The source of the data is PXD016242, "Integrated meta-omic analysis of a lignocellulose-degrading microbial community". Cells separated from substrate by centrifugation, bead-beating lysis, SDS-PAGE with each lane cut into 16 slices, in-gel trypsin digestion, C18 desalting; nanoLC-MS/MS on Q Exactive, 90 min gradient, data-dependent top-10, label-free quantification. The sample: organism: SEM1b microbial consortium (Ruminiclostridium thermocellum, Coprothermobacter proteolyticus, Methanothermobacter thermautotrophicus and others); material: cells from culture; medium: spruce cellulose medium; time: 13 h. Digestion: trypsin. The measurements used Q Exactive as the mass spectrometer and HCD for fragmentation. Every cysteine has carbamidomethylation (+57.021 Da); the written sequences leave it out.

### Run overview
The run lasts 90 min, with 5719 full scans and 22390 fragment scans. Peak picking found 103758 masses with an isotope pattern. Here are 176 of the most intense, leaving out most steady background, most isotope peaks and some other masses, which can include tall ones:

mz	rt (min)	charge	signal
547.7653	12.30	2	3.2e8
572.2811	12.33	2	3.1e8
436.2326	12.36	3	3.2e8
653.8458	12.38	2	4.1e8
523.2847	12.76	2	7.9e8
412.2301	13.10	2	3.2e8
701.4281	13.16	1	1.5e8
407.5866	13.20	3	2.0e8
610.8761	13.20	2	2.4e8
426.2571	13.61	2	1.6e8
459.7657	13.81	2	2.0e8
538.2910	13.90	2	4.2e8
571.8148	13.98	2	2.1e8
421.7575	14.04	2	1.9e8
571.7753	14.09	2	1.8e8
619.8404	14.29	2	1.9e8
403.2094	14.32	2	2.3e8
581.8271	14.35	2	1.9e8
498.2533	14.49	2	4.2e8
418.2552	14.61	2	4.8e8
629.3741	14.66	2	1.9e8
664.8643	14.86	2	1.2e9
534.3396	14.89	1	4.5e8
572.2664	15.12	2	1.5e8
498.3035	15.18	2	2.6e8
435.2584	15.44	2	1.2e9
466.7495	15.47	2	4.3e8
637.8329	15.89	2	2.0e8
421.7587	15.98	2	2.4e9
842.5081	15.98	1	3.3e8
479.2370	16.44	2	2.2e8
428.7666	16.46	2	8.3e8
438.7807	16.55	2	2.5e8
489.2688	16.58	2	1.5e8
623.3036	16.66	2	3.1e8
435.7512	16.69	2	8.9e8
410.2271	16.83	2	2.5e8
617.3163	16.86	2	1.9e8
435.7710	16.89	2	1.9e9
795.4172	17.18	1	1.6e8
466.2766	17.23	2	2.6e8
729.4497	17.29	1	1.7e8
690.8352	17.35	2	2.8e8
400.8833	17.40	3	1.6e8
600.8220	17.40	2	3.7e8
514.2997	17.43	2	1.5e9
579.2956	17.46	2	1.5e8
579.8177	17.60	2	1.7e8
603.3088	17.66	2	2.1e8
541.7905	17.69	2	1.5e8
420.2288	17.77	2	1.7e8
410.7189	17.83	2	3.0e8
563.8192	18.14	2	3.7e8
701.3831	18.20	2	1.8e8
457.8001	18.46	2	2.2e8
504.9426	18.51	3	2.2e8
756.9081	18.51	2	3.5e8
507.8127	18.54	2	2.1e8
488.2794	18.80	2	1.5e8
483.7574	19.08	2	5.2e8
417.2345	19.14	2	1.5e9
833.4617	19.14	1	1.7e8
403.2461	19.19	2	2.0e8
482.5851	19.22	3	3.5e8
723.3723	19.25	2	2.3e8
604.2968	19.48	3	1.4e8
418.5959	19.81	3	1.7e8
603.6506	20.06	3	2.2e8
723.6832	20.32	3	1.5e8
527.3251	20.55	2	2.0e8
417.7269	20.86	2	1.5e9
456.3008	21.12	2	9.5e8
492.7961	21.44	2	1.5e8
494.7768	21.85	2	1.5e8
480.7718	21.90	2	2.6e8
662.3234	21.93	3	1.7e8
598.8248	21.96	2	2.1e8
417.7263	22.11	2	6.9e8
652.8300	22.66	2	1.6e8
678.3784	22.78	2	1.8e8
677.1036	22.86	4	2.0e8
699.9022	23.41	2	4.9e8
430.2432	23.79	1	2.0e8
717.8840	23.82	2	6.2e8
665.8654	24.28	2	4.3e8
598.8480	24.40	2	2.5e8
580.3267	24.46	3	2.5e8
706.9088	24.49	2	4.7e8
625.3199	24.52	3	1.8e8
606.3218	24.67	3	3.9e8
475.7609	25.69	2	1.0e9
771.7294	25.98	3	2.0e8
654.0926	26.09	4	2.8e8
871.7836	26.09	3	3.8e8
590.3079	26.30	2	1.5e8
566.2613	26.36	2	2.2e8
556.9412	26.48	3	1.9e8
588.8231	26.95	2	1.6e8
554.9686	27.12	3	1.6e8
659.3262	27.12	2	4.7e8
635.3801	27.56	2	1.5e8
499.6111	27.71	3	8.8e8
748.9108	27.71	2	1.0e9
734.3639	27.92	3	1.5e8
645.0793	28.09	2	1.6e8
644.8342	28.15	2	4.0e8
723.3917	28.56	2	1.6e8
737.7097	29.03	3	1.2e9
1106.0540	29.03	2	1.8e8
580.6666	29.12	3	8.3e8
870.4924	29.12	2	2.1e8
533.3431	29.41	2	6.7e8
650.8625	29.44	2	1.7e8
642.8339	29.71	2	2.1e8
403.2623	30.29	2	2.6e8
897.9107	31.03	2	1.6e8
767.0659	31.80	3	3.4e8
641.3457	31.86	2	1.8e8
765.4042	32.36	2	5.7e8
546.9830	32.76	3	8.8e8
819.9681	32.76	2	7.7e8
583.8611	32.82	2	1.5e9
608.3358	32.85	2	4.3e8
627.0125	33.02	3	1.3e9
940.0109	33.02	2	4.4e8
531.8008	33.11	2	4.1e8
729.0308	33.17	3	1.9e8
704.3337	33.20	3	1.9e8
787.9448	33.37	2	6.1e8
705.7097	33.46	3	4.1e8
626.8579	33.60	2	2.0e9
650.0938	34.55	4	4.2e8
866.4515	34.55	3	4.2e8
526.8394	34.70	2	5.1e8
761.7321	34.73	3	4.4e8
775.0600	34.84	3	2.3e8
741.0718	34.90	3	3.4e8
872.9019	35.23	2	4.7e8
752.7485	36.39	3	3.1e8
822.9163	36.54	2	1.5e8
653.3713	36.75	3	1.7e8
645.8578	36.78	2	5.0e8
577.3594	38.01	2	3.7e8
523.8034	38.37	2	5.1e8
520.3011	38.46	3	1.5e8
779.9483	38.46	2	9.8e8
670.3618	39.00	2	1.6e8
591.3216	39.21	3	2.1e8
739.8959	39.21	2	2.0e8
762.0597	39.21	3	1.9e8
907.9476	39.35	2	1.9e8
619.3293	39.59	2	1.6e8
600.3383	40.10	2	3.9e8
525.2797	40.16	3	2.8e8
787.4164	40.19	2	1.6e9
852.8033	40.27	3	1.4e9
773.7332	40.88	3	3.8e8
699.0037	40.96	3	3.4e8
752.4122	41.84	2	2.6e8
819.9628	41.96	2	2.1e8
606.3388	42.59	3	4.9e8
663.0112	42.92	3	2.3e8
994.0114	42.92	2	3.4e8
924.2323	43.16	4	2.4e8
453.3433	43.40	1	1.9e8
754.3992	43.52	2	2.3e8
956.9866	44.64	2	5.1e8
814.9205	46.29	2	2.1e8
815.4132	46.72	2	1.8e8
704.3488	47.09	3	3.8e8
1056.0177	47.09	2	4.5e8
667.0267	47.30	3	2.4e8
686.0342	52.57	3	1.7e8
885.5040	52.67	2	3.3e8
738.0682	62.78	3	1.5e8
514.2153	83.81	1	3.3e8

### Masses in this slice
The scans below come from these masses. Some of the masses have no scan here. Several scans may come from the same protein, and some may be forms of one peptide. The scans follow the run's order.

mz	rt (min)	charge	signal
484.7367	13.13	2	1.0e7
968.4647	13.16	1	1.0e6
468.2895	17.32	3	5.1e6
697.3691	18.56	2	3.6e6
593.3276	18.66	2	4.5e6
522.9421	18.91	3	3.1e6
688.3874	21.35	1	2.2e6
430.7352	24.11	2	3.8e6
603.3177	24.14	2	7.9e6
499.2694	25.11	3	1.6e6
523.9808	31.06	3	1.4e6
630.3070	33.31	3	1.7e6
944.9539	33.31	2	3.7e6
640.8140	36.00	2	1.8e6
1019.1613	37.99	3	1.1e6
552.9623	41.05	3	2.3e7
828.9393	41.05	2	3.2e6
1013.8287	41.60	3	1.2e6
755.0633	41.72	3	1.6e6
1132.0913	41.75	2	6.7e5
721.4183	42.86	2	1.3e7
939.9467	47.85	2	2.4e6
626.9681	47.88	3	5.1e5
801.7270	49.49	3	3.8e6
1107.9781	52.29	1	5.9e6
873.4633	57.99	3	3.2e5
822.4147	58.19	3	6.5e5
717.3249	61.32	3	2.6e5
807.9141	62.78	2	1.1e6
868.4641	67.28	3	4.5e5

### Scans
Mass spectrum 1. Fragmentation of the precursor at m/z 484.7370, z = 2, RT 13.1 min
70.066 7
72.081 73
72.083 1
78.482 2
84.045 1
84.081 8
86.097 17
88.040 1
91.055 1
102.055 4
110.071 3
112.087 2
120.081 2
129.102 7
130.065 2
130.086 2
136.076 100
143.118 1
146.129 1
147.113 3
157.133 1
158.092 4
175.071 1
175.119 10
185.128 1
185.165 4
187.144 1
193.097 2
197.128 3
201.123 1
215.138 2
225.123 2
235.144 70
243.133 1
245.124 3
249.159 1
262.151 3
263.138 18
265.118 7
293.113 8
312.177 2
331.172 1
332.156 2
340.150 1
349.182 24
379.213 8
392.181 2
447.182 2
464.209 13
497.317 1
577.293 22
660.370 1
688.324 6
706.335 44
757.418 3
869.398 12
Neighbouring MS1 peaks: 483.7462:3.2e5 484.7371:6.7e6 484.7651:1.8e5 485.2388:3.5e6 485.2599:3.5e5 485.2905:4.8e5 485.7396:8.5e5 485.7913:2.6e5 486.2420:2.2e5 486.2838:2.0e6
ID: VYELDSSR (99%)
Assigned peaks: 175.119 (y1), 262.151 (y2), 349.182 (y3), 464.209 (y4), 577.293 (y5), 706.335 (y6), 869.398 (y7), 263.138 (b2), 392.181 (b3), 158.092 (y1-NH3), 331.172 (y3-H2O), 332.156 (y3-NH3), 447.182 (y4-NH3), 688.324 (y6-H2O), 235.144 (a2), 175.071 (int. SS), 215.138 (int. EL-CO), 225.123 (int. EL-H2O), 243.133 (int. EL), 265.118 (int. YE-CO), 293.113 (int. YE), 72.081 (imm V), 84.045 (imm E-H2O), 86.097 (imm L/I), 88.040 (imm D), 102.055 (imm E), 112.087 (imm R-NH3), 136.076 (imm Y)

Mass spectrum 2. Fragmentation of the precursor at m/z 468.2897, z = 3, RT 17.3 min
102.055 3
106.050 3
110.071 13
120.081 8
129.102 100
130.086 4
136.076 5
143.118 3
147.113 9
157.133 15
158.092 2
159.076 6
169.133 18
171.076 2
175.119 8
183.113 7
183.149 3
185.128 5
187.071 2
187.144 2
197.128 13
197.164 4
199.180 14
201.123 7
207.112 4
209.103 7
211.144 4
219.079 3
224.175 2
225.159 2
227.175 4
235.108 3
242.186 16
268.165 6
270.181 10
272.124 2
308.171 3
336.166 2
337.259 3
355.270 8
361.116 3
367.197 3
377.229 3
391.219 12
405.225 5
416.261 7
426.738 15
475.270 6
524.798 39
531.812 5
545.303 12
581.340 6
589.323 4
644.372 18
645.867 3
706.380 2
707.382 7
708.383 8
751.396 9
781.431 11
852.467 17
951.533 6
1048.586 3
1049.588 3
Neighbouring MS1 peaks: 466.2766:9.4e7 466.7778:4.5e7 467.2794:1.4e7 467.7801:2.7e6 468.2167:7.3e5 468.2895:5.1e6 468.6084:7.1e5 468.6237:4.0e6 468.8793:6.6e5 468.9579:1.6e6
ID: KLIVLLHFTYR (55%)
Assigned peaks: 175.119 (y1), 475.270 (y7++), 1048.586 (y8), 524.798 (y8++), 581.340 (y9++), 242.186 (b2), 355.270 (b3), 158.092 (y1-NH3), 224.175 (b2-H2O), 225.159 (b2-NH3), 337.259 (b3-H2O), 169.133 (b3-H2O++), 110.071 (imm H), 120.081 (imm F), 136.076 (imm Y), 1049.588 (y8 isotope)

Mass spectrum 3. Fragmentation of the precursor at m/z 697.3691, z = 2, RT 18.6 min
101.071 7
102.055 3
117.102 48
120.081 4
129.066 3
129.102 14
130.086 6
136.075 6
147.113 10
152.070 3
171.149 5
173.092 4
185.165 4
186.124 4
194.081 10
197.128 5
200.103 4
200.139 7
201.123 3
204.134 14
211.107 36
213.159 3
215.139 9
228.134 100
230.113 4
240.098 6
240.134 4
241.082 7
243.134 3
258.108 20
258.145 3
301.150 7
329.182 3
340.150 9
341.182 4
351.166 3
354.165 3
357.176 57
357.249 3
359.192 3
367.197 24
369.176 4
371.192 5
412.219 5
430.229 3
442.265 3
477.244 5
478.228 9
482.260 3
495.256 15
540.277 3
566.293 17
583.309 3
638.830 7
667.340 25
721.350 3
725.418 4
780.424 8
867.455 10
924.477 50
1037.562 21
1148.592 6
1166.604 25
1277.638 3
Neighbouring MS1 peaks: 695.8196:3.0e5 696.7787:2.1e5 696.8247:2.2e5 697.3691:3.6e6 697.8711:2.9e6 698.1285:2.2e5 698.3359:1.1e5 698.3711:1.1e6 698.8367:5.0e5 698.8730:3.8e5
ID: VQEIGSITAQYGK (99%)
Assigned peaks: 147.113 (y1), 204.134 (y2), 367.197 (y3), 495.256 (y4), 566.293 (y5), 667.340 (y6), 780.424 (y7), 867.455 (y8), 924.477 (y9), 1037.562 (y10), 1166.604 (y11), 228.134 (b2), 357.176 (b3), 129.102 (y1-H2O), 130.086 (y1-NH3), 186.124 (y2-H2O), 477.244 (y4-H2O), 478.228 (y4-NH3), 1148.592 (y11-H2O), 1277.638 (y12-NH3), 638.830 (y12-H2O++), 211.107 (b2-NH3), 340.150 (b3-NH3), 200.139 (a2), 329.182 (a3), 173.092 (int. TA), 197.128 (int. IT-H2O), 200.103 (int. AQ), 201.123 (int. SI), 215.139 (int. IT), 230.113 (int. QE-CO), 240.098 (int. QE-H2O), 240.134 (int. IGS-H2O), 243.134 (int. EI), 258.108 (int. QE), 258.145 (int. IGS), 301.150 (int. TAQ), 359.192 (int. GSIT), 371.192 (int. QEI), 101.071 (imm Q), 102.055 (imm E), 136.075 (imm Y)

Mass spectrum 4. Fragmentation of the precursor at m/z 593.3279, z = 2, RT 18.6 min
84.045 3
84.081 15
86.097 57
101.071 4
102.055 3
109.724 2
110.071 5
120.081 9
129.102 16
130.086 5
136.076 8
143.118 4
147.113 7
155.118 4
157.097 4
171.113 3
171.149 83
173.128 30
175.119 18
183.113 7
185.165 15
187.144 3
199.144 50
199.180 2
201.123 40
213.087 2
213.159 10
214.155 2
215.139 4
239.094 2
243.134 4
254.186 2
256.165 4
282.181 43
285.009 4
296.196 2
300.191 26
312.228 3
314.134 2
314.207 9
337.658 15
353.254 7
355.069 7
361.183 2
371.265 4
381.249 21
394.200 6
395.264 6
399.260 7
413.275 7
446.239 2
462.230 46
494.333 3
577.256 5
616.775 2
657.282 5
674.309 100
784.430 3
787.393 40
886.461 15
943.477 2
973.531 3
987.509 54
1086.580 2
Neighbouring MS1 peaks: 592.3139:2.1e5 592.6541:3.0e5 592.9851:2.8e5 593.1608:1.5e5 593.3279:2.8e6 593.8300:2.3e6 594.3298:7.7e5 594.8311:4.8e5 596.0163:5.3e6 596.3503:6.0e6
ID: VVTVLPDTGER (99%)
Assigned peaks: 175.119 (y1), 361.183 (y3), 462.230 (y4), 577.256 (y5), 674.309 (y6), 337.658 (y6++), 787.393 (y7), 394.200 (y7++), 886.461 (y8), 987.509 (y9), 1086.580 (y10), 199.144 (b2), 300.191 (b3), 399.260 (b4), 657.282 (y6-NH3), 282.181 (b3-H2O), 381.249 (b4-H2O), 494.333 (b5-H2O), 171.149 (a2), 371.265 (a4), 173.128 (int. VT-CO), 183.113 (int. VT-H2O), 185.165 (int. VL-CO), 201.123 (int. VT), 213.087 (int. PD), 213.159 (int. VL), 296.196 (int. TVL-H2O), 314.134 (int. PDT), 314.207 (int. TVL), 413.275 (int. VTVL), 84.045 (imm E-H2O), 86.097 (imm L/I), 102.055 (imm E)

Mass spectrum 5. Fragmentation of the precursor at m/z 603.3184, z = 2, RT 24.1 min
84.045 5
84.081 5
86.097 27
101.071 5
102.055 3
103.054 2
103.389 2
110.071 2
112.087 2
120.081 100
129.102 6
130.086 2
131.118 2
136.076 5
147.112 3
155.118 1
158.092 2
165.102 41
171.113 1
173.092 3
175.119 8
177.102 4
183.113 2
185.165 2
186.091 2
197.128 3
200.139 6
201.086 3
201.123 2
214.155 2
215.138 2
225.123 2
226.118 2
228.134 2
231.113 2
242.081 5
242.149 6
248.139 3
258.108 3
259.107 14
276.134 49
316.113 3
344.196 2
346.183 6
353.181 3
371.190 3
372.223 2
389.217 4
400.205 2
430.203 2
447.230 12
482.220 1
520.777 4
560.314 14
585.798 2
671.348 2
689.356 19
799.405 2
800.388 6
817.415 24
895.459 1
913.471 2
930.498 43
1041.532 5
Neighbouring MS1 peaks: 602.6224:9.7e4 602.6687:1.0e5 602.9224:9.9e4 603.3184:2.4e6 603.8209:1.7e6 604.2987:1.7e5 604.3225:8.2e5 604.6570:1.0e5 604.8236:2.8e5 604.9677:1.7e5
ID: FQLQELTGNR (99%)
Assigned peaks: 175.119 (y1), 346.183 (y3), 447.230 (y4), 560.314 (y5), 689.356 (y6), 817.415 (y7), 930.498 (y8), 276.134 (b2), 389.217 (b3), 158.092 (y1-NH3), 430.203 (y4-NH3), 671.348 (y6-H2O), 799.405 (y7-H2O), 800.388 (y7-NH3), 400.205 (y7-H2O++), 913.471 (y8-NH3), 1041.532 (y9-NH3), 520.777 (y9-H2O++), 259.107 (b2-NH3), 248.139 (a2), 197.128 (int. LT-H2O), 214.155 (int. QL-CO), 215.138 (int. LT), 242.149 (int. QL), 258.108 (int. QE), 353.181 (int. LQE-H2O), 371.190 (int. LQE), 84.045 (imm E-H2O), 86.097 (imm L/I), 101.071 (imm Q), 102.055 (imm E), 112.087 (imm R-NH3), 120.081 (imm F)

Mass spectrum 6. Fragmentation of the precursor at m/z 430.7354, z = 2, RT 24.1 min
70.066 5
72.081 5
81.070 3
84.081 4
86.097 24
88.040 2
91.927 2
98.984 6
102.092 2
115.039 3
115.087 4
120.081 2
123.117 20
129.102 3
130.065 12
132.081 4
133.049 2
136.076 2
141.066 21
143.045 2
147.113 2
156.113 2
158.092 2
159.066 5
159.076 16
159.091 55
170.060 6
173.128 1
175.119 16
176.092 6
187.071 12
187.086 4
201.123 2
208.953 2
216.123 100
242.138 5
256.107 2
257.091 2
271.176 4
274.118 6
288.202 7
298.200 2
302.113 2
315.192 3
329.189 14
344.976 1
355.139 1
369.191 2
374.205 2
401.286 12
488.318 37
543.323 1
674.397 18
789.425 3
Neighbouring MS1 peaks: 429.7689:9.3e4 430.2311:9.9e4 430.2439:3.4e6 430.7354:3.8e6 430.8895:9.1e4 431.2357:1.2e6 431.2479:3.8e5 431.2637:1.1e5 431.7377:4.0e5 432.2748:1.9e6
ID: ADWSIIR (99%)
Assigned peaks: 175.119 (y1), 288.202 (y2), 401.286 (y3), 488.318 (y4), 674.397 (y5), 789.425 (y6), 187.071 (b2), 158.092 (y1-NH3), 271.176 (y2-NH3), 329.189 (y5-NH3++), 355.139 (b3-H2O), 159.076 (a2), 173.128 (int. SI-CO), 201.123 (int. SI), 256.107 (int. WS-H2O), 274.118 (int. WS), 302.113 (int. DW), 86.097 (imm L/I), 88.040 (imm D), 159.091 (imm W)

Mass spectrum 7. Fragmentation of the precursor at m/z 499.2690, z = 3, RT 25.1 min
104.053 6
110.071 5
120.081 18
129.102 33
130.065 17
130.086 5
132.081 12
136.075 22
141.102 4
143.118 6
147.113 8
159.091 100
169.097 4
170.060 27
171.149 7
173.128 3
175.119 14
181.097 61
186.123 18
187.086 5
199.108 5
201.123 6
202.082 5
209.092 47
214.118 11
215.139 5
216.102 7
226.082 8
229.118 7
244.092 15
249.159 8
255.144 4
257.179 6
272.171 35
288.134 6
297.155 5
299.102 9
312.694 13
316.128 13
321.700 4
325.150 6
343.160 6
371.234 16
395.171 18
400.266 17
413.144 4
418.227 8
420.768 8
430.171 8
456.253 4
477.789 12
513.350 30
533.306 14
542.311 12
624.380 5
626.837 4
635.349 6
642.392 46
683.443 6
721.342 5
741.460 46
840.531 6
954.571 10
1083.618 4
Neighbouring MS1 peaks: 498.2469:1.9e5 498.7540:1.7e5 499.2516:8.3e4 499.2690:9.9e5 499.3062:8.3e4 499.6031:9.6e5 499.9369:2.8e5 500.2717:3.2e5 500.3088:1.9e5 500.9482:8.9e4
ID: EPWENVVELKPR (99%)
Assigned peaks: 175.119 (y1), 272.171 (y2), 400.266 (y3), 513.350 (y4), 257.179 (y4++), 642.392 (y5), 321.700 (y5++), 741.460 (y6), 371.234 (y6++), 840.531 (y7), 420.768 (y7++), 954.571 (y8), 477.789 (y8++), 1083.618 (y9), 542.311 (y9++), 635.349 (y10++), 456.253 (y11+++), 255.144 (y2-NH3), 624.380 (y5-H2O), 312.694 (y5-H2O++), 533.306 (y9-H2O++), 626.837 (y10-NH3++), 209.092 (b2-H2O), 395.171 (b3-H2O), 199.108 (a2), 186.123 (int. NV-CO), 201.123 (int. VE-CO), 214.118 (int. NV), 226.082 (int. EN-H2O), 229.118 (int. VE), 244.092 (int. EN), 288.134 (int. WE-CO), 316.128 (int. WE), 325.150 (int. ENV-H2O), 343.160 (int. ENV), 430.171 (int. WEN), 159.091 (imm W)

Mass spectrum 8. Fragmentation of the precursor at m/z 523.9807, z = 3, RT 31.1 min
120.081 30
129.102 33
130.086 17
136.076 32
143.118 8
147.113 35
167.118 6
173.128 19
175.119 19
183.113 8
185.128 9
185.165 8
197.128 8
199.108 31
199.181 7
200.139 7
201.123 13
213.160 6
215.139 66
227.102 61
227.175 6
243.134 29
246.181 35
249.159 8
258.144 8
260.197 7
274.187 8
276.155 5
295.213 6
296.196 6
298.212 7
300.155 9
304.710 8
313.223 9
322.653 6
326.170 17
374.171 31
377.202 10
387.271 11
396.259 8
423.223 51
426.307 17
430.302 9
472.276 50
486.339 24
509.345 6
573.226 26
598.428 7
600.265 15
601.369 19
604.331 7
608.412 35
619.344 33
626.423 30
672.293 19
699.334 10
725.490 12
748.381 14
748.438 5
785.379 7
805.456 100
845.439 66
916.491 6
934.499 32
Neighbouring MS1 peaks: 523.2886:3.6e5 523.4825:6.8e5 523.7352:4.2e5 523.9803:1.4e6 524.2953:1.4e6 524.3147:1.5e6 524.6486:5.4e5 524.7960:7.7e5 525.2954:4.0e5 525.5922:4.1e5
ID: KALLVTVPEFPEVK (99%)
Assigned peaks: 147.113 (y1), 246.181 (y2), 472.276 (y4), 619.344 (y5), 748.381 (y6), 845.439 (y7), 423.223 (y7++), 200.139 (b2), 313.223 (b3), 426.307 (b4), 626.423 (b6), 725.490 (b7), 129.102 (y1-H2O), 130.086 (y1-NH3), 183.113 (b2-NH3), 295.213 (b3-H2O), 296.196 (b3-NH3), 608.412 (b6-H2O), 304.710 (b6-H2O++), 598.428 (a6), 298.212 (int. ALL), 326.170 (int. VPE), 374.171 (int. PEF), 600.265 (int. PEFPE), 699.334 (int. PEFPEV), 120.081 (imm F)

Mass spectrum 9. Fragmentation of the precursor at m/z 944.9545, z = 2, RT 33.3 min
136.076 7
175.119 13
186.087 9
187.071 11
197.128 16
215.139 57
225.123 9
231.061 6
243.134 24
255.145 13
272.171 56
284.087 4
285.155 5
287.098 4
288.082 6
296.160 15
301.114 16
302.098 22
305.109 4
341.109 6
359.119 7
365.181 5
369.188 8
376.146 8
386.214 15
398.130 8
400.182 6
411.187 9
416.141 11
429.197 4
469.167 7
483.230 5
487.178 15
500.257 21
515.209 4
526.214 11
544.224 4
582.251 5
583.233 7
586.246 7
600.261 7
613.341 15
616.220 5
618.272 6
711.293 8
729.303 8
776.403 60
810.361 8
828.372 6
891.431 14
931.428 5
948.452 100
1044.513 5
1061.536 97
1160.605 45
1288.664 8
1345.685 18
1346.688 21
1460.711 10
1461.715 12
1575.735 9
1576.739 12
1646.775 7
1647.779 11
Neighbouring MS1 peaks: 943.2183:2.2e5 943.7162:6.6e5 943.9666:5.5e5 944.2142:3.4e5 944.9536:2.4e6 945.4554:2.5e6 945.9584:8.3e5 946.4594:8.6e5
ID: EIADDGQVLGDYLNNPR (99%)
Assigned peaks: 175.119 (y1), 272.171 (y2), 386.214 (y3), 500.257 (y4), 613.341 (y5), 776.403 (y6), 891.431 (y7), 948.452 (y8), 1061.536 (y9), 1160.605 (y10), 1288.664 (y11), 1345.685 (y12), 1460.711 (y13), 1575.735 (y14), 1646.775 (y15), 243.134 (b2), 429.197 (b4), 544.224 (b5), 729.303 (b7), 828.372 (b8), 255.145 (y2-NH3), 369.188 (y3-NH3), 483.230 (y4-NH3), 931.428 (y8-NH3), 1044.513 (y9-NH3), 225.123 (b2-H2O), 296.160 (b3-H2O), 411.187 (b4-H2O), 526.214 (b5-H2O), 583.233 (b6-H2O), 711.293 (b7-H2O), 810.361 (b8-H2O), 215.139 (a2), 186.087 (int. GQ), 187.071 (int. AD), 231.061 (int. DD), 285.155 (int. GQV), 288.082 (int. DDG), 301.114 (int. DGQ), 302.098 (int. ADD), 359.119 (int. ADDG), 400.182 (int. DGQV), 416.141 (int. DDGQ), 136.076 (imm Y), 1346.688 (y12 isotope), 1461.715 (y13 isotope), 1576.739 (y14 isotope), 1647.779 (y15 isotope)

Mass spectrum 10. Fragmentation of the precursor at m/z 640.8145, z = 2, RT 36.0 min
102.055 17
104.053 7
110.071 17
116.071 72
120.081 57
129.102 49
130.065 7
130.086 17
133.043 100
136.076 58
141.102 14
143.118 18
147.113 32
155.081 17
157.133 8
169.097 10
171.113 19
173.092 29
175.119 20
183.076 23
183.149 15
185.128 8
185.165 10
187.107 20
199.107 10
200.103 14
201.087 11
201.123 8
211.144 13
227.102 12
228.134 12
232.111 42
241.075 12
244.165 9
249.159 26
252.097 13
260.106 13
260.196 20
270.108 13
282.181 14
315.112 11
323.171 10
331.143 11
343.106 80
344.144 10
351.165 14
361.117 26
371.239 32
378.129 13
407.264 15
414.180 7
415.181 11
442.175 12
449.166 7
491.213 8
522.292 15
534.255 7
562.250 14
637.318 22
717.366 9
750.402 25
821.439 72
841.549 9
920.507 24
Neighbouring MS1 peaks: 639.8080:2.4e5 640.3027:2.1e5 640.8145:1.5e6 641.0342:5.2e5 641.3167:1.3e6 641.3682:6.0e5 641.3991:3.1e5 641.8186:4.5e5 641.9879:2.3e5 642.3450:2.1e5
ID: EACVAIDDFLK (99%)
Assigned peaks: 147.113 (y1), 260.196 (y2), 407.264 (y3), 522.292 (y4), 637.318 (y5), 750.402 (y6), 821.439 (y7), 920.507 (y8), 201.087 (b2), 361.117 (b3), 129.102 (y1-H2O), 130.086 (y1-NH3), 183.076 (b2-H2O), 343.106 (b3-H2O), 442.175 (b4-H2O), 102.055 (a1), 173.092 (a2), 331.143 (int. ACV), 344.144 (int. IDD), 378.129 (int. DDF), 415.181 (int. AIDD), 491.213 (int. IDDF), 120.081 (imm F), 133.043 (imm C(cam))

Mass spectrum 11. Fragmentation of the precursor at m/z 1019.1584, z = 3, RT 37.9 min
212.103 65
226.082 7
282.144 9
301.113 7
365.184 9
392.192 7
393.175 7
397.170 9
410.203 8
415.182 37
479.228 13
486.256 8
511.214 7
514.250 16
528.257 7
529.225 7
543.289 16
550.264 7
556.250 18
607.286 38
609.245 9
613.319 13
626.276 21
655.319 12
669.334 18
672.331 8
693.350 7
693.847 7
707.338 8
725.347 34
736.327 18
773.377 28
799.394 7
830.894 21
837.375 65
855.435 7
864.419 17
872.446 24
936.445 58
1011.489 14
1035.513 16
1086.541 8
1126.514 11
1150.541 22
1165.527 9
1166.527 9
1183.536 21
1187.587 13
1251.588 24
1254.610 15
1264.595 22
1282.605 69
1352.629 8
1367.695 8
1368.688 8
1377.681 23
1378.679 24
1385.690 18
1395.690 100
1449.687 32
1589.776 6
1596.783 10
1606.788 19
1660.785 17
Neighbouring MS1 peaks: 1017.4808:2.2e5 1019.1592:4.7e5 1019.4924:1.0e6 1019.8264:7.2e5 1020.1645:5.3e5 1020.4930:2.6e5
ID: ENGVEVVHFDGVIPNPTTDVVTEGANM[Oxidation]AK (99%)
Assigned peaks: 365.184 (y3), 479.228 (y4), 550.264 (y5), 607.286 (y6), 736.327 (y7), 837.375 (y8), 936.445 (y9), 1035.513 (y10), 1150.541 (y11), 1251.588 (y12), 1352.629 (y13), 1449.687 (y14), 725.347 (y14++), 1660.785 (y16), 830.894 (y16++), 301.113 (b3), 529.225 (b5), 864.419 (b8), 1011.489 (b9), 1126.514 (b10), 1183.536 (b11), 1282.605 (b12), 1395.690 (b13), 1606.788 (b15), 543.289 (y6-CH4SO), 672.331 (y7-CH4SO), 773.377 (y8-CH4SO), 872.446 (y9-CH4SO), 1086.541 (y11-CH4SO), 1187.587 (y12-CH4SO), 1385.690 (y14-CH4SO), 693.350 (y14-CH4SO++), 1596.783 (y16-CH4SO), 226.082 (b2-H2O), 511.214 (b5-H2O), 1165.527 (b11-H2O), 1264.595 (b12-H2O), 1377.681 (b13-H2O), 1254.610 (a12), 1367.695 (a13), 212.103 (int. PN), 410.203 (int. PNPT), 415.182 (int. PTTD), 514.250 (int. PTTDV), 613.319 (int. PTTDVV), 626.276 (int. PNPTTD), 693.847 (y14-CH4SO++ isotope), 1166.527 (b11-H2O isotope), 1368.688 (a13 isotope), 1378.679 (b13-H2O isotope)

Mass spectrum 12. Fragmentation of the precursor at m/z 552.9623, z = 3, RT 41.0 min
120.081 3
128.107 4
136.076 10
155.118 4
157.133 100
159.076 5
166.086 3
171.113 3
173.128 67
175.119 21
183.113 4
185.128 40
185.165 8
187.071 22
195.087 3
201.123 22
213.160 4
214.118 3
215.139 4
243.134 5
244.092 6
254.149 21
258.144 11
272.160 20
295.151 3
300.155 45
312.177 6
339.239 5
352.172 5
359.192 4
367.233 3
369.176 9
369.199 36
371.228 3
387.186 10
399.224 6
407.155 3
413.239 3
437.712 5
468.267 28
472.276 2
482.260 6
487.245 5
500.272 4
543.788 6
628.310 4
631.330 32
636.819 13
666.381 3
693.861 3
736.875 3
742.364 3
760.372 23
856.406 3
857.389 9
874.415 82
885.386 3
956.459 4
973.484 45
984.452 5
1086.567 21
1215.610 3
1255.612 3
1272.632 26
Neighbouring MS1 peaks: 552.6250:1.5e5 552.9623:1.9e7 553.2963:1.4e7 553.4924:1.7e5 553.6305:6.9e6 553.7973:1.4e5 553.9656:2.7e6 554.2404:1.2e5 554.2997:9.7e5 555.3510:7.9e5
ID: ALSIGELVNEYVGHR (99%)
Assigned peaks: 175.119 (y1), 312.177 (y2), 369.199 (y3), 468.267 (y4), 631.330 (y5), 760.372 (y6), 874.415 (y7), 437.712 (y7++), 973.484 (y8), 487.245 (y8++), 1086.567 (y9), 543.788 (y9++), 1215.610 (y10), 1272.632 (y11), 636.819 (y11++), 736.875 (y13++), 185.128 (b2), 272.160 (b3), 295.151 (y2-NH3), 352.172 (y3-NH3), 742.364 (y6-H2O), 856.406 (y7-H2O), 857.389 (y7-NH3), 956.459 (y8-NH3), 1255.612 (y11-NH3), 628.310 (y11-NH3++), 254.149 (b3-H2O), 367.233 (b4-H2O), 666.381 (b7-H2O), 157.133 (a2), 159.076 (int. GE-CO), 171.113 (int. IG), 173.128 (int. LS-CO), 183.113 (int. LS-H2O), 185.165 (int. LV-CO), 187.071 (int. GE), 195.087 (int. GH), 201.123 (int. LS), 213.160 (int. LV), 214.118 (int. VN), 215.139 (int. EL-CO), 243.134 (int. EL), 244.092 (int. NE), 258.144 (int. SIG), 300.155 (int. IGE), 371.228 (int. LSIG), 387.186 (int. SIGE), 399.224 (int. GELV), 407.155 (int. NEY), 413.239 (int. IGEL), 136.076 (imm Y)

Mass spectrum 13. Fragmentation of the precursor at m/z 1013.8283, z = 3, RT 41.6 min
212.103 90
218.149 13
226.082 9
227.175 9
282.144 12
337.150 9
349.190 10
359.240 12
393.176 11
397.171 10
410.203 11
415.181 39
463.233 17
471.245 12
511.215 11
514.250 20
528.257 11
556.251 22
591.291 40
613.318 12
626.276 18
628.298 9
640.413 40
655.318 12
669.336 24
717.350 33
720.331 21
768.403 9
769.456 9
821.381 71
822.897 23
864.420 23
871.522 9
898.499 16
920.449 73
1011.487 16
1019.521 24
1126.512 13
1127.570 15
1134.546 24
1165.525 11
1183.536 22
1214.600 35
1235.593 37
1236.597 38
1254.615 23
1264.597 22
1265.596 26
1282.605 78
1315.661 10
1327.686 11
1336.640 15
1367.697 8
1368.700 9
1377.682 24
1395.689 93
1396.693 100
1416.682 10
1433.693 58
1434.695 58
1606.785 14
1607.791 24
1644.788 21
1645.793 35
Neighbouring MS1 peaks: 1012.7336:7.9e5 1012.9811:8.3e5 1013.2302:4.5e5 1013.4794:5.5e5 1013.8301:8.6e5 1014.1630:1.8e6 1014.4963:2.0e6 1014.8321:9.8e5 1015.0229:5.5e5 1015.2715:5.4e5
Compared with scan 11, the neutral mass is about 15.99 Da lighter. The peaks in common include scan 11's b8, b9, b10, b11, b12, b13 and b15. Moved by the same mass: that scan's y3 to 349.190, y4 to 463.233, y6 to 591.291, y7 to 720.331, y8 to 821.381.
ID: ENGVEVVHFDGVIPNPTTDVVTEGANMAK (99%)
Assigned peaks: 218.149 (y2), 349.190 (y3), 463.233 (y4), 591.291 (y6), 720.331 (y7), 821.381 (y8), 920.449 (y9), 1019.521 (y10), 1134.546 (y11), 1235.593 (y12), 1336.640 (y13), 1433.693 (y14), 717.350 (y14++), 1644.788 (y16), 822.897 (y16++), 628.298 (b6), 864.420 (b8), 1011.487 (b9), 1126.512 (b10), 1183.536 (b11), 1282.605 (b12), 1395.689 (b13), 1606.785 (b15), 226.082 (b2-H2O), 511.215 (b5-H2O), 1165.525 (b11-H2O), 1264.597 (b12-H2O), 1377.682 (b13-H2O), 1254.615 (a12), 1367.697 (a13), 212.103 (int. PN), 410.203 (int. PNPT), 415.181 (int. PTTD), 514.250 (int. PTTDV), 613.318 (int. PTTDVV), 626.276 (int. PNPTTD), 1236.597 (y12 isotope), 1265.596 (b12-H2O isotope), 1368.700 (a13 isotope), 1396.693 (b13 isotope), 1434.695 (y14 isotope), 1607.791 (b15 isotope), 1645.793 (y16 isotope)

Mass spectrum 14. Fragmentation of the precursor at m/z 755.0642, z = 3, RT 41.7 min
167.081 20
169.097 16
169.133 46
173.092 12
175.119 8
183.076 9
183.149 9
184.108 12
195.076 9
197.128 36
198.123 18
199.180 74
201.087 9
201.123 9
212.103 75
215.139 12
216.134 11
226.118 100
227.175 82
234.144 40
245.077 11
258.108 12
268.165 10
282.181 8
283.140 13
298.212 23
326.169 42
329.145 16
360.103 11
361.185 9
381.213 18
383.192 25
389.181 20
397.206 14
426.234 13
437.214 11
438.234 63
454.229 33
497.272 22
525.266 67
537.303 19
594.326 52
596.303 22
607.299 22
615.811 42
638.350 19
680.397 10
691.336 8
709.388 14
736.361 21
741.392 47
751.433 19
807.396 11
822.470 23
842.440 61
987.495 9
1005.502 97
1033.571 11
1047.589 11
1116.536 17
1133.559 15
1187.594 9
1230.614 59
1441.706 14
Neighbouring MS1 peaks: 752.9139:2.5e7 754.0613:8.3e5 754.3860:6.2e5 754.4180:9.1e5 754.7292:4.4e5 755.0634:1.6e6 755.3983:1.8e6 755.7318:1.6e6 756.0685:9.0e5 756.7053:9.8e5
ID: ILAPVEGAAPNPQYTFGVGFSK (99%)
Assigned peaks: 234.144 (y2), 381.213 (y3), 438.234 (y4), 537.303 (y5), 594.326 (y6), 741.392 (y7), 842.440 (y8), 1005.502 (y9), 1133.559 (y10), 1230.614 (y11), 615.811 (y11++), 1441.706 (y13), 227.175 (b2), 298.212 (b3), 680.397 (b7), 751.433 (b8), 822.470 (b9), 1033.571 (b11), 216.134 (y2-H2O), 987.495 (y9-H2O), 1116.536 (y10-NH3), 607.299 (y11-NH3++), 199.180 (a2), 169.097 (int. AP), 169.133 (int. PV-CO), 184.108 (int. PN-CO), 197.128 (int. PV), 198.123 (int. PQ-CO), 212.103 (int. PN), 226.118 (int. PQ), 258.108 (int. EGA), 268.165 (int. APV), 282.181 (int. LAP), 283.140 (int. APN), 326.169 (int. PVE), 329.145 (int. EGAA), 361.185 (int. FGVG), 383.192 (int. PVEG), 389.181 (int. PQY), 397.206 (int. APVE), 437.214 (int. PNPQ), 454.229 (int. PVEGA), 525.266 (int. PVEGAA)

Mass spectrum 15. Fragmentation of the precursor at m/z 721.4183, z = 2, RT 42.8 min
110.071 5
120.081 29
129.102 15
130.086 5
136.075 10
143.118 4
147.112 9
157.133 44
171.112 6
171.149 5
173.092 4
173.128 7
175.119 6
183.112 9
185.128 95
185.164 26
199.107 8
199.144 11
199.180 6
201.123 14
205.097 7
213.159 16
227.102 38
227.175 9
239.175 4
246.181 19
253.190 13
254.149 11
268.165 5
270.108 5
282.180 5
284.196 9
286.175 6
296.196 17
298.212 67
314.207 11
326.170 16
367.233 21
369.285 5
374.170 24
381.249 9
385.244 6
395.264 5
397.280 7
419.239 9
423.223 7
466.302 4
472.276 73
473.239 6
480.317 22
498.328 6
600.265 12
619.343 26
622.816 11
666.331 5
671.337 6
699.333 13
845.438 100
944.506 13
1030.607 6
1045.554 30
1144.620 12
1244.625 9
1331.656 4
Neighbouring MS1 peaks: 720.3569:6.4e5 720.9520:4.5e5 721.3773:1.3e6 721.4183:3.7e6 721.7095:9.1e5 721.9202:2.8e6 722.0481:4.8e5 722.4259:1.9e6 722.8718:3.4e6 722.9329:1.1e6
Relative to scan 8, the neutral mass is about 128.10 Da lighter. The peaks in common include that scan's y1, y2, y4, y5, y7 and y7++. Moved by the same mass: scan 8's b3 to 185.128 (b2 here), b4 to 298.212 (b3 here), b6 to 498.328 (b5 here).
ID: ALLVTVPEFPEVK (99%)
Assigned peaks: 147.112 (y1), 246.181 (y2), 472.276 (y4), 619.343 (y5), 845.438 (y7), 423.223 (y7++), 944.506 (y8), 1045.554 (y9), 1144.620 (y10), 185.128 (b2), 298.212 (b3), 397.280 (b4), 498.328 (b5), 129.102 (y1-H2O), 130.086 (y1-NH3), 480.317 (b5-H2O), 157.133 (a2), 369.285 (a4), 173.128 (int. VT-CO), 183.112 (int. VT-H2O), 185.164 (int. LV-CO), 199.107 (int. PE-CO), 199.180 (int. LL-CO), 201.123 (int. VT), 213.159 (int. LV), 227.102 (int. PE), 227.175 (int. LL), 296.196 (int. LVT-H2O), 314.207 (int. LVT), 326.170 (int. VPE), 374.170 (int. PEF), 473.239 (int. VPEF), 600.265 (int. PEFPE), 699.333 (int. PEFPEV), 120.081 (imm F)

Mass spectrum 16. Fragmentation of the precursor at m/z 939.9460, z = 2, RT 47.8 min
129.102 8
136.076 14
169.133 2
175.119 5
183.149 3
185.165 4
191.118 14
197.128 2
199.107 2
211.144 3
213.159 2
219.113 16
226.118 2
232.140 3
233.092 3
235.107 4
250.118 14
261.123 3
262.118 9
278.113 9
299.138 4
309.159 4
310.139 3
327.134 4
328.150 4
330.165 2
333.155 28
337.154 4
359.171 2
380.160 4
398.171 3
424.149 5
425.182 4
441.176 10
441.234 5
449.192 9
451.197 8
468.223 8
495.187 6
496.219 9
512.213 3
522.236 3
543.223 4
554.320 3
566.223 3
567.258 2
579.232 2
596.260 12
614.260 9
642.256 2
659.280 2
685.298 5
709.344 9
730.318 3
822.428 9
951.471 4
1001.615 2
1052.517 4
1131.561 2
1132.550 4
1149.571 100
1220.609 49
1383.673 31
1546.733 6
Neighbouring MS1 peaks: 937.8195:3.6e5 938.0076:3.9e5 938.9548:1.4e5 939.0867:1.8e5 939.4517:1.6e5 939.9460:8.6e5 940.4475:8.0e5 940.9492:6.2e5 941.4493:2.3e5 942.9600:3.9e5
ID: AFNYYAPTEIIFGCGR (99%)
Assigned peaks: 175.119 (y1), 232.140 (y2), 449.192 (y4), 596.260 (y5), 709.344 (y6), 822.428 (y7), 951.471 (y8), 1052.517 (y9), 1149.571 (y10), 1220.609 (y11), 1383.673 (y12), 1546.733 (y13), 219.113 (b2), 333.155 (b3), 496.219 (b4), 659.280 (b5), 730.318 (b6), 579.232 (y5-NH3), 1131.561 (y10-H2O), 1132.550 (y10-NH3), 642.256 (b5-NH3), 191.118 (a2), 468.223 (a4), 199.107 (int. PT), 235.107 (int. YA), 250.118 (int. NY-CO), 262.118 (int. FN), 278.113 (int. NY), 299.138 (int. YY-CO), 310.139 (int. PTE-H2O), 327.134 (int. YY), 328.150 (int. PTE), 398.171 (int. YYA), 425.182 (int. FNY), 441.176 (int. NYY), 441.234 (int. PTEI), 512.213 (int. NYYA), 554.320 (int. PTEII), 136.076 (imm Y)

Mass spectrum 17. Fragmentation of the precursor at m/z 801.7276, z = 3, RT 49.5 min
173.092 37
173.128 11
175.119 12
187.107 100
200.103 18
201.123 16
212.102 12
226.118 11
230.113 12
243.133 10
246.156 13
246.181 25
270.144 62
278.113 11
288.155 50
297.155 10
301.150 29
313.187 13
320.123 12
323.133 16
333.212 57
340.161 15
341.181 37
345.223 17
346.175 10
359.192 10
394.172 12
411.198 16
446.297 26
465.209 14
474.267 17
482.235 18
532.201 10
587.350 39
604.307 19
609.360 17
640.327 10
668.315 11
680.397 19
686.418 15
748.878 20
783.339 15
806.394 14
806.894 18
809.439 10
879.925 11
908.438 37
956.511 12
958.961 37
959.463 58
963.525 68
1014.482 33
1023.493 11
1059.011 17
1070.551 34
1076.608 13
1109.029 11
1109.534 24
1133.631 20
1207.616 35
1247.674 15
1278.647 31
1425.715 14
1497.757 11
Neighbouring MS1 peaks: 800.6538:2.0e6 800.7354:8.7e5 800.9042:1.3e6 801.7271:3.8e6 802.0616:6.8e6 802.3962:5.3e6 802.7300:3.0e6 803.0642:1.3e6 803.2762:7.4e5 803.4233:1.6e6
ID: SVTAQTGFDAFAHNFEAYLSVK (99%)
Assigned peaks: 246.181 (y2), 333.212 (y3), 446.297 (y4), 609.360 (y5), 680.397 (y6), 809.439 (y7), 956.511 (y8), 1070.551 (y9), 1207.616 (y10), 604.307 (y10++), 1278.647 (y11), 1425.715 (y12), 748.878 (y13++), 806.394 (y14++), 879.925 (y15++), 908.438 (y16++), 958.961 (y17++), 1109.029 (y20++), 187.107 (b2), 288.155 (b3), 359.192 (b4), 1014.482 (y18-NH3++), 270.144 (b3-H2O), 341.181 (b4-H2O), 173.092 (int. TA), 173.128 (int. VT-CO), 200.103 (int. AQ), 201.123 (int. VT), 212.102 (int. QT-H2O), 230.113 (int. QT), 301.150 (int. TAQ), 320.123 (int. GFD), 806.894 (y14++ isotope), 959.463 (y17++ isotope), 1109.534 (y20++ isotope)

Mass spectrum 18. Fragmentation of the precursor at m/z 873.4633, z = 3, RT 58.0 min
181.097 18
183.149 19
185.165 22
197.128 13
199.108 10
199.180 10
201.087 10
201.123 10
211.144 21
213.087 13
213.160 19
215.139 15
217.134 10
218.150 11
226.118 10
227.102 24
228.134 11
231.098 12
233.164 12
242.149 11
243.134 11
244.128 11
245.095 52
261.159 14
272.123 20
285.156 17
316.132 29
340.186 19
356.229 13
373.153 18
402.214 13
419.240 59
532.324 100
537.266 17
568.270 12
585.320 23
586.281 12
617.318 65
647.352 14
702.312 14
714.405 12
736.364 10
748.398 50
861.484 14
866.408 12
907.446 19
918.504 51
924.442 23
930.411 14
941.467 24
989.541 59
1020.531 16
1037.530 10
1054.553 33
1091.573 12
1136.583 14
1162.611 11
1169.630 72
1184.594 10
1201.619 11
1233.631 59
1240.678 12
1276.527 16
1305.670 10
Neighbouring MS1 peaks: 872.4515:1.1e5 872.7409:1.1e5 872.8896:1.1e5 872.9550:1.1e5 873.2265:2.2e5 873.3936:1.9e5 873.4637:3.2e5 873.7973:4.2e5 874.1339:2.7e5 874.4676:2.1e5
ID: IGNVTLDNNIFLAPM[Oxidation]AGITDIPFR (99%)
Assigned peaks: 419.240 (y3), 532.324 (y4), 647.352 (y5), 748.398 (y6), 861.484 (y7), 918.504 (y8), 989.541 (y9), 1136.583 (y10), 1233.631 (y11), 617.318 (y11++), 285.156 (b3), 941.467 (b9), 1054.553 (b10), 1201.619 (b11), 402.214 (y3-NH3), 1169.630 (y11-CH4SO), 585.320 (y11-CH4SO++), 924.442 (b9-NH3), 1037.530 (b10-NH3), 1184.594 (b11-NH3), 183.149 (int. IP-CO), 197.128 (int. TL-H2O), 201.123 (int. VT), 211.144 (int. IP), 215.139 (int. TL), 228.134 (int. NI), 233.164 (int. IF-CO), 242.149 (int. AGI), 245.095 (int. PM[Oxidation]), 261.159 (int. IF), 316.132 (int. APM[Oxidation]), 373.153 (int. PM[Oxidation]AG)

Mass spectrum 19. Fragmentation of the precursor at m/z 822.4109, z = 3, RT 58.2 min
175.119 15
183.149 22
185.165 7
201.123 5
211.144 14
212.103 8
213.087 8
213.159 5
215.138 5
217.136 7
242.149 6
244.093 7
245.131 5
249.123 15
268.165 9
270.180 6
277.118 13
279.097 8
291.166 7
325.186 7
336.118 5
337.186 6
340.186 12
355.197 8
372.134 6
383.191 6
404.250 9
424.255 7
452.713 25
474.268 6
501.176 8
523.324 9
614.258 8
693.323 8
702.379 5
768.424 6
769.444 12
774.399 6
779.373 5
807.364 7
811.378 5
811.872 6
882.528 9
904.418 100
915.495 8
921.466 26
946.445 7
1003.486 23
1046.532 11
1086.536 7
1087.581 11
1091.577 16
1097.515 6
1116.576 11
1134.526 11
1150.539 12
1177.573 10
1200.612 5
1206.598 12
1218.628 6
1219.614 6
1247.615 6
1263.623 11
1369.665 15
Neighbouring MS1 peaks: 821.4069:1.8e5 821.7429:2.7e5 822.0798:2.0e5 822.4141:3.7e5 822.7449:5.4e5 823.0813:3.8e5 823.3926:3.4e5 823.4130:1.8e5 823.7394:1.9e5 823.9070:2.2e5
ID: no reliable match
Some peaks fit a peptide that may have been co-isolated: FEYDGIFEEILDR (2+, m/z 823.40): 175.119 (y1), 277.118 (b2), 774.399 (y6), 921.466 (y7), 1091.577 (y9), 1206.598 (y10), 1369.665 (y11)

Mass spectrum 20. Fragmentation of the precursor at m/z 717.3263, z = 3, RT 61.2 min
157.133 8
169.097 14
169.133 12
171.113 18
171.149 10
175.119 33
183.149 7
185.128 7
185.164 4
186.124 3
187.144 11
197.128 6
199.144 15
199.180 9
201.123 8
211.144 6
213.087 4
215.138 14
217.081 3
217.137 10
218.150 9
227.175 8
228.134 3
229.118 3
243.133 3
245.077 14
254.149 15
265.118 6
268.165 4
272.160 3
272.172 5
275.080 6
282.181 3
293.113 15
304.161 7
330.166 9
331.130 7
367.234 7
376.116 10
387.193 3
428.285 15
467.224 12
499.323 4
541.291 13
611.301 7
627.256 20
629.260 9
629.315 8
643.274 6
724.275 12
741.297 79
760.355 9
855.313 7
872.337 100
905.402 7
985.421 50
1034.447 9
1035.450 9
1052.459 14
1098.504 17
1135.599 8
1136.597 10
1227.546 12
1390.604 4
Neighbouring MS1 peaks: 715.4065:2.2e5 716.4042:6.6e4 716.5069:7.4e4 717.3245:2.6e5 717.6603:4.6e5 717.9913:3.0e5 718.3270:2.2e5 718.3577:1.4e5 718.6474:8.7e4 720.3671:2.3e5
ID: VATIDEMYELLMNCYER (99%)
Assigned peaks: 175.119 (y1), 304.161 (y2), 467.224 (y3), 627.256 (y4), 741.297 (y5), 872.337 (y6), 985.421 (y7), 1098.504 (y8), 1227.546 (y9), 1390.604 (y10), 171.113 (b2), 272.160 (b3), 629.315 (b6), 760.355 (b7), 1052.459 (b9), 724.275 (y5-NH3), 855.313 (y6-NH3), 254.149 (b3-H2O), 367.234 (b4-H2O), 611.301 (b6-H2O), 905.402 (b8-H2O), 1034.447 (b9-H2O), 187.144 (int. TI-CO), 197.128 (int. TI-H2O), 199.180 (int. LL-CO), 201.123 (int. ID-CO), 215.138 (int. TI), 217.081 (int. DE-CO), 227.175 (int. LL), 229.118 (int. ID), 243.133 (int. EL), 245.077 (int. DE), 265.118 (int. YE-CO), 275.080 (int. NC), 293.113 (int. YE), 330.166 (int. TID), 376.116 (int. DEM), 1035.450 (b9-H2O isotope)

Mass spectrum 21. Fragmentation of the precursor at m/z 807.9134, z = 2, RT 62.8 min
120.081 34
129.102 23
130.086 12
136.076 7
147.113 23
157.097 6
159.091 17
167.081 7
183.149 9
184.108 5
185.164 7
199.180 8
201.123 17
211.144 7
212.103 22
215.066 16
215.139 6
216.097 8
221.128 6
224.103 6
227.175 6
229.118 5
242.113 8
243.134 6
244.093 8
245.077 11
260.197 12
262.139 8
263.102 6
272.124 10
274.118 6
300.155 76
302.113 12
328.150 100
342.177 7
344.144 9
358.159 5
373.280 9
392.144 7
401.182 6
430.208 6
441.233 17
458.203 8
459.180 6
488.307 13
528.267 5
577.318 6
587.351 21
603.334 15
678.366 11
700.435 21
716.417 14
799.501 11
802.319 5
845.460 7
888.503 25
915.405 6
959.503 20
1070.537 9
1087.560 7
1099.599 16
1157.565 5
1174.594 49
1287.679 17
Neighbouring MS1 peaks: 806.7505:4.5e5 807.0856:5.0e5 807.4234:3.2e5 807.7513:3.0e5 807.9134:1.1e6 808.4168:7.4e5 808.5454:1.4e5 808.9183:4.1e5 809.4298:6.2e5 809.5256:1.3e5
ID: [Acetyl]-GDILSQNEIDDLLK (99%)
Assigned peaks: 147.113 (y1), 260.197 (y2), 373.280 (y3), 488.307 (y4), 603.334 (y5), 716.417 (y6), 845.460 (y7), 959.503 (y8), 1087.560 (y9), 1174.594 (y10), 1287.679 (y11), 215.066 (b2), 328.150 (b3), 441.233 (b4), 528.267 (b5), 129.102 (y1-H2O), 130.086 (y1-NH3), 1070.537 (y9-NH3), 1157.565 (y10-NH3), 300.155 (a3), 199.180 (int. IL-CO), 201.123 (int. LS), 215.139 (int. EI-CO), 216.097 (int. SQ), 227.175 (int. IL), 229.118 (int. DI), 243.134 (int. EI), 244.093 (int. NE), 344.144 (int. IDD), 358.159 (int. EID), 459.180 (int. SQNE)

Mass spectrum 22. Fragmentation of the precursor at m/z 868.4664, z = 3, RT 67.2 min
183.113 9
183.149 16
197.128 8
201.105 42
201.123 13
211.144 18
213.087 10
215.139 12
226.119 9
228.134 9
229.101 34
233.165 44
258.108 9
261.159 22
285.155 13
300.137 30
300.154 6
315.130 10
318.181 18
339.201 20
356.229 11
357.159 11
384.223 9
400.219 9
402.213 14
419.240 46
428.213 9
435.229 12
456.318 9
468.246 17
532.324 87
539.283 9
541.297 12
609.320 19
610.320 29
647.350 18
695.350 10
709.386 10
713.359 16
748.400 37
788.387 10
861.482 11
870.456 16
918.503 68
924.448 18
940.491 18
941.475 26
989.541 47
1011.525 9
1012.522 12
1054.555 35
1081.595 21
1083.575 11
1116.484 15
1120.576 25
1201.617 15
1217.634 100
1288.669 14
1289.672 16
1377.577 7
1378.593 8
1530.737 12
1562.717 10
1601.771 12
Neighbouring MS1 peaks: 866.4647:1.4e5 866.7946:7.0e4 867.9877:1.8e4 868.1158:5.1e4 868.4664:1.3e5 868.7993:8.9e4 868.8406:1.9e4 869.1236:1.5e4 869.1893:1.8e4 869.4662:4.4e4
ID: IGNVTLDNNIFLAPMAGITDIPFR selected as M+1 (99%)
Assigned peaks: 419.240 (y3), 532.324 (y4), 647.350 (y5), 748.400 (y6), 861.482 (y7), 918.503 (y8), 989.541 (y9), 1120.576 (y10), 1217.634 (y11), 609.320 (y11++), 1288.669 (y12), 285.155 (b3), 384.223 (b4), 941.475 (b9), 1054.555 (b10), 1201.617 (b11), 402.213 (y3-NH3), 468.246 (b5-NH3), 924.448 (b9-NH3), 356.229 (a4), 183.113 (int. VT-H2O), 183.149 (int. IP-CO), 197.128 (int. TL-H2O), 201.105 (int. PM-CO), 201.123 (int. VT), 211.144 (int. IP), 215.139 (int. TL), 228.134 (int. NI), 229.101 (int. PM), 233.165 (int. IF-CO), 261.159 (int. IF), 300.137 (int. APM), 357.159 (int. PMAG), 1289.672 (y12 isotope)

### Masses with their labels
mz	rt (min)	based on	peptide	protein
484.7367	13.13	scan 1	VYELDSSR	cstA
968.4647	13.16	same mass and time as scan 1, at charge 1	VYELDSSR	cstA
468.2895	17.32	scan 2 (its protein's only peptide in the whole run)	KLIVLLHFTYR (uncertain)	Cobalt ABC transporter, permease protein CbiQ (I4BXW9), if the peptide is right (rests on one peptide)
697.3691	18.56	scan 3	VQEIGSITAQYGK	Iron-containing alcohol dehydrogenase (A3DCF3)
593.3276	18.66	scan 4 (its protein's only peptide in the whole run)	VVTVLPDTGER	Cysteine synthase (A0A1H3BEU2) (rests on one peptide)
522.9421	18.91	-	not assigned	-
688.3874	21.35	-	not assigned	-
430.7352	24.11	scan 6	ADWSIIR	tRNA-dihydrouridine synthase (A3DIV5)
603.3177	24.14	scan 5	FQLQELTGNR	cstA
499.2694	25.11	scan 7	EPWENVVELKPR	Flagellar motor switch protein FliM (A3DCN6)
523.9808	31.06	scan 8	KALLVTVPEFPEVK	Iron-containing alcohol dehydrogenase (A3DCF3)
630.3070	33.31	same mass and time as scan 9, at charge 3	EIADDGQVLGDYLNNPR	Iron-containing alcohol dehydrogenase (A3DCF3)
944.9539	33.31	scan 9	EIADDGQVLGDYLNNPR	Iron-containing alcohol dehydrogenase (A3DCF3)
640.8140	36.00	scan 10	EACVAIDDFLK	Iron-containing alcohol dehydrogenase (A3DCF3)
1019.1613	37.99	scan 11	ENGVEVVHFDGVIPNPTTDVVTEGANM[Oxidation]AK	Iron-containing alcohol dehydrogenase (A3DCF3)
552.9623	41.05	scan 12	ALSIGELVNEYVGHR	cstA
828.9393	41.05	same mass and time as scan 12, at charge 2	ALSIGELVNEYVGHR	cstA
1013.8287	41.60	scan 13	ENGVEVVHFDGVIPNPTTDVVTEGANMAK	Iron-containing alcohol dehydrogenase (A3DCF3)
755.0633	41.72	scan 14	ILAPVEGAAPNPQYTFGVGFSK	cstA
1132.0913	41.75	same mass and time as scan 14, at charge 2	ILAPVEGAAPNPQYTFGVGFSK	cstA
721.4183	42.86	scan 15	ALLVTVPEFPEVK	Iron-containing alcohol dehydrogenase (A3DCF3)
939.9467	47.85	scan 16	AFNYYAPTEIIFGCGR	Iron-containing alcohol dehydrogenase (A3DCF3)
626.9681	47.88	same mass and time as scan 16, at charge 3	AFNYYAPTEIIFGCGR	Iron-containing alcohol dehydrogenase (A3DCF3)
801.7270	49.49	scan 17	SVTAQTGFDAFAHNFEAYLSVK	Iron-containing alcohol dehydrogenase (A3DCF3)
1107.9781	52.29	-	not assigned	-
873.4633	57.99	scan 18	IGNVTLDNNIFLAPM[Oxidation]AGITDIPFR	tRNA-dihydrouridine synthase (A3DIV5)
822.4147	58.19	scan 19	not assigned	-
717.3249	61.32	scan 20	VATIDEMYELLMNCYER	Iron-containing alcohol dehydrogenase (A3DCF3)
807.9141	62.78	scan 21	[Acetyl]-GDILSQNEIDDLLK	Flagellar motor switch protein FliM (A3DCN6)
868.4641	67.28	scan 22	IGNVTLDNNIFLAPMAGITDIPFR selected as M+1	tRNA-dihydrouridine synthase (A3DIV5)

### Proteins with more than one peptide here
- Scans 1, 5, 12 and 14: 4 peptides of Carbon starvation-induced protein (cstA, B5Y996, Coprothermobacter proteolyticus). These scans cover residues 27-34, 112-126, 350-371 and 408-417 of its 540 residues.
- Scans 3, 8, 9, 10, 11, 13, 15, 16, 17 and 20: 9 peptides of Iron-containing alcohol dehydrogenase (Cthe_0394, A3DCF3, Acetivibrio thermocellus). These scans cover residues 3-45, 57-85, 187-208, 324-334 and 354-387 of its 389 residues.
- Scans 6, 18 and 22: 2 peptides of tRNA-dihydrouridine synthase (Cthe_2685, A3DIV5, Acetivibrio thermocellus). These scans cover residues 3-26 and 181-187 of its 322 residues.
- Scans 7 and 21: 2 peptides of Flagellar motor switch protein FliM (Cthe_0477, A3DCN6, Acetivibrio thermocellus). These scans cover residues 2-15 and 166-177 of its 328 residues.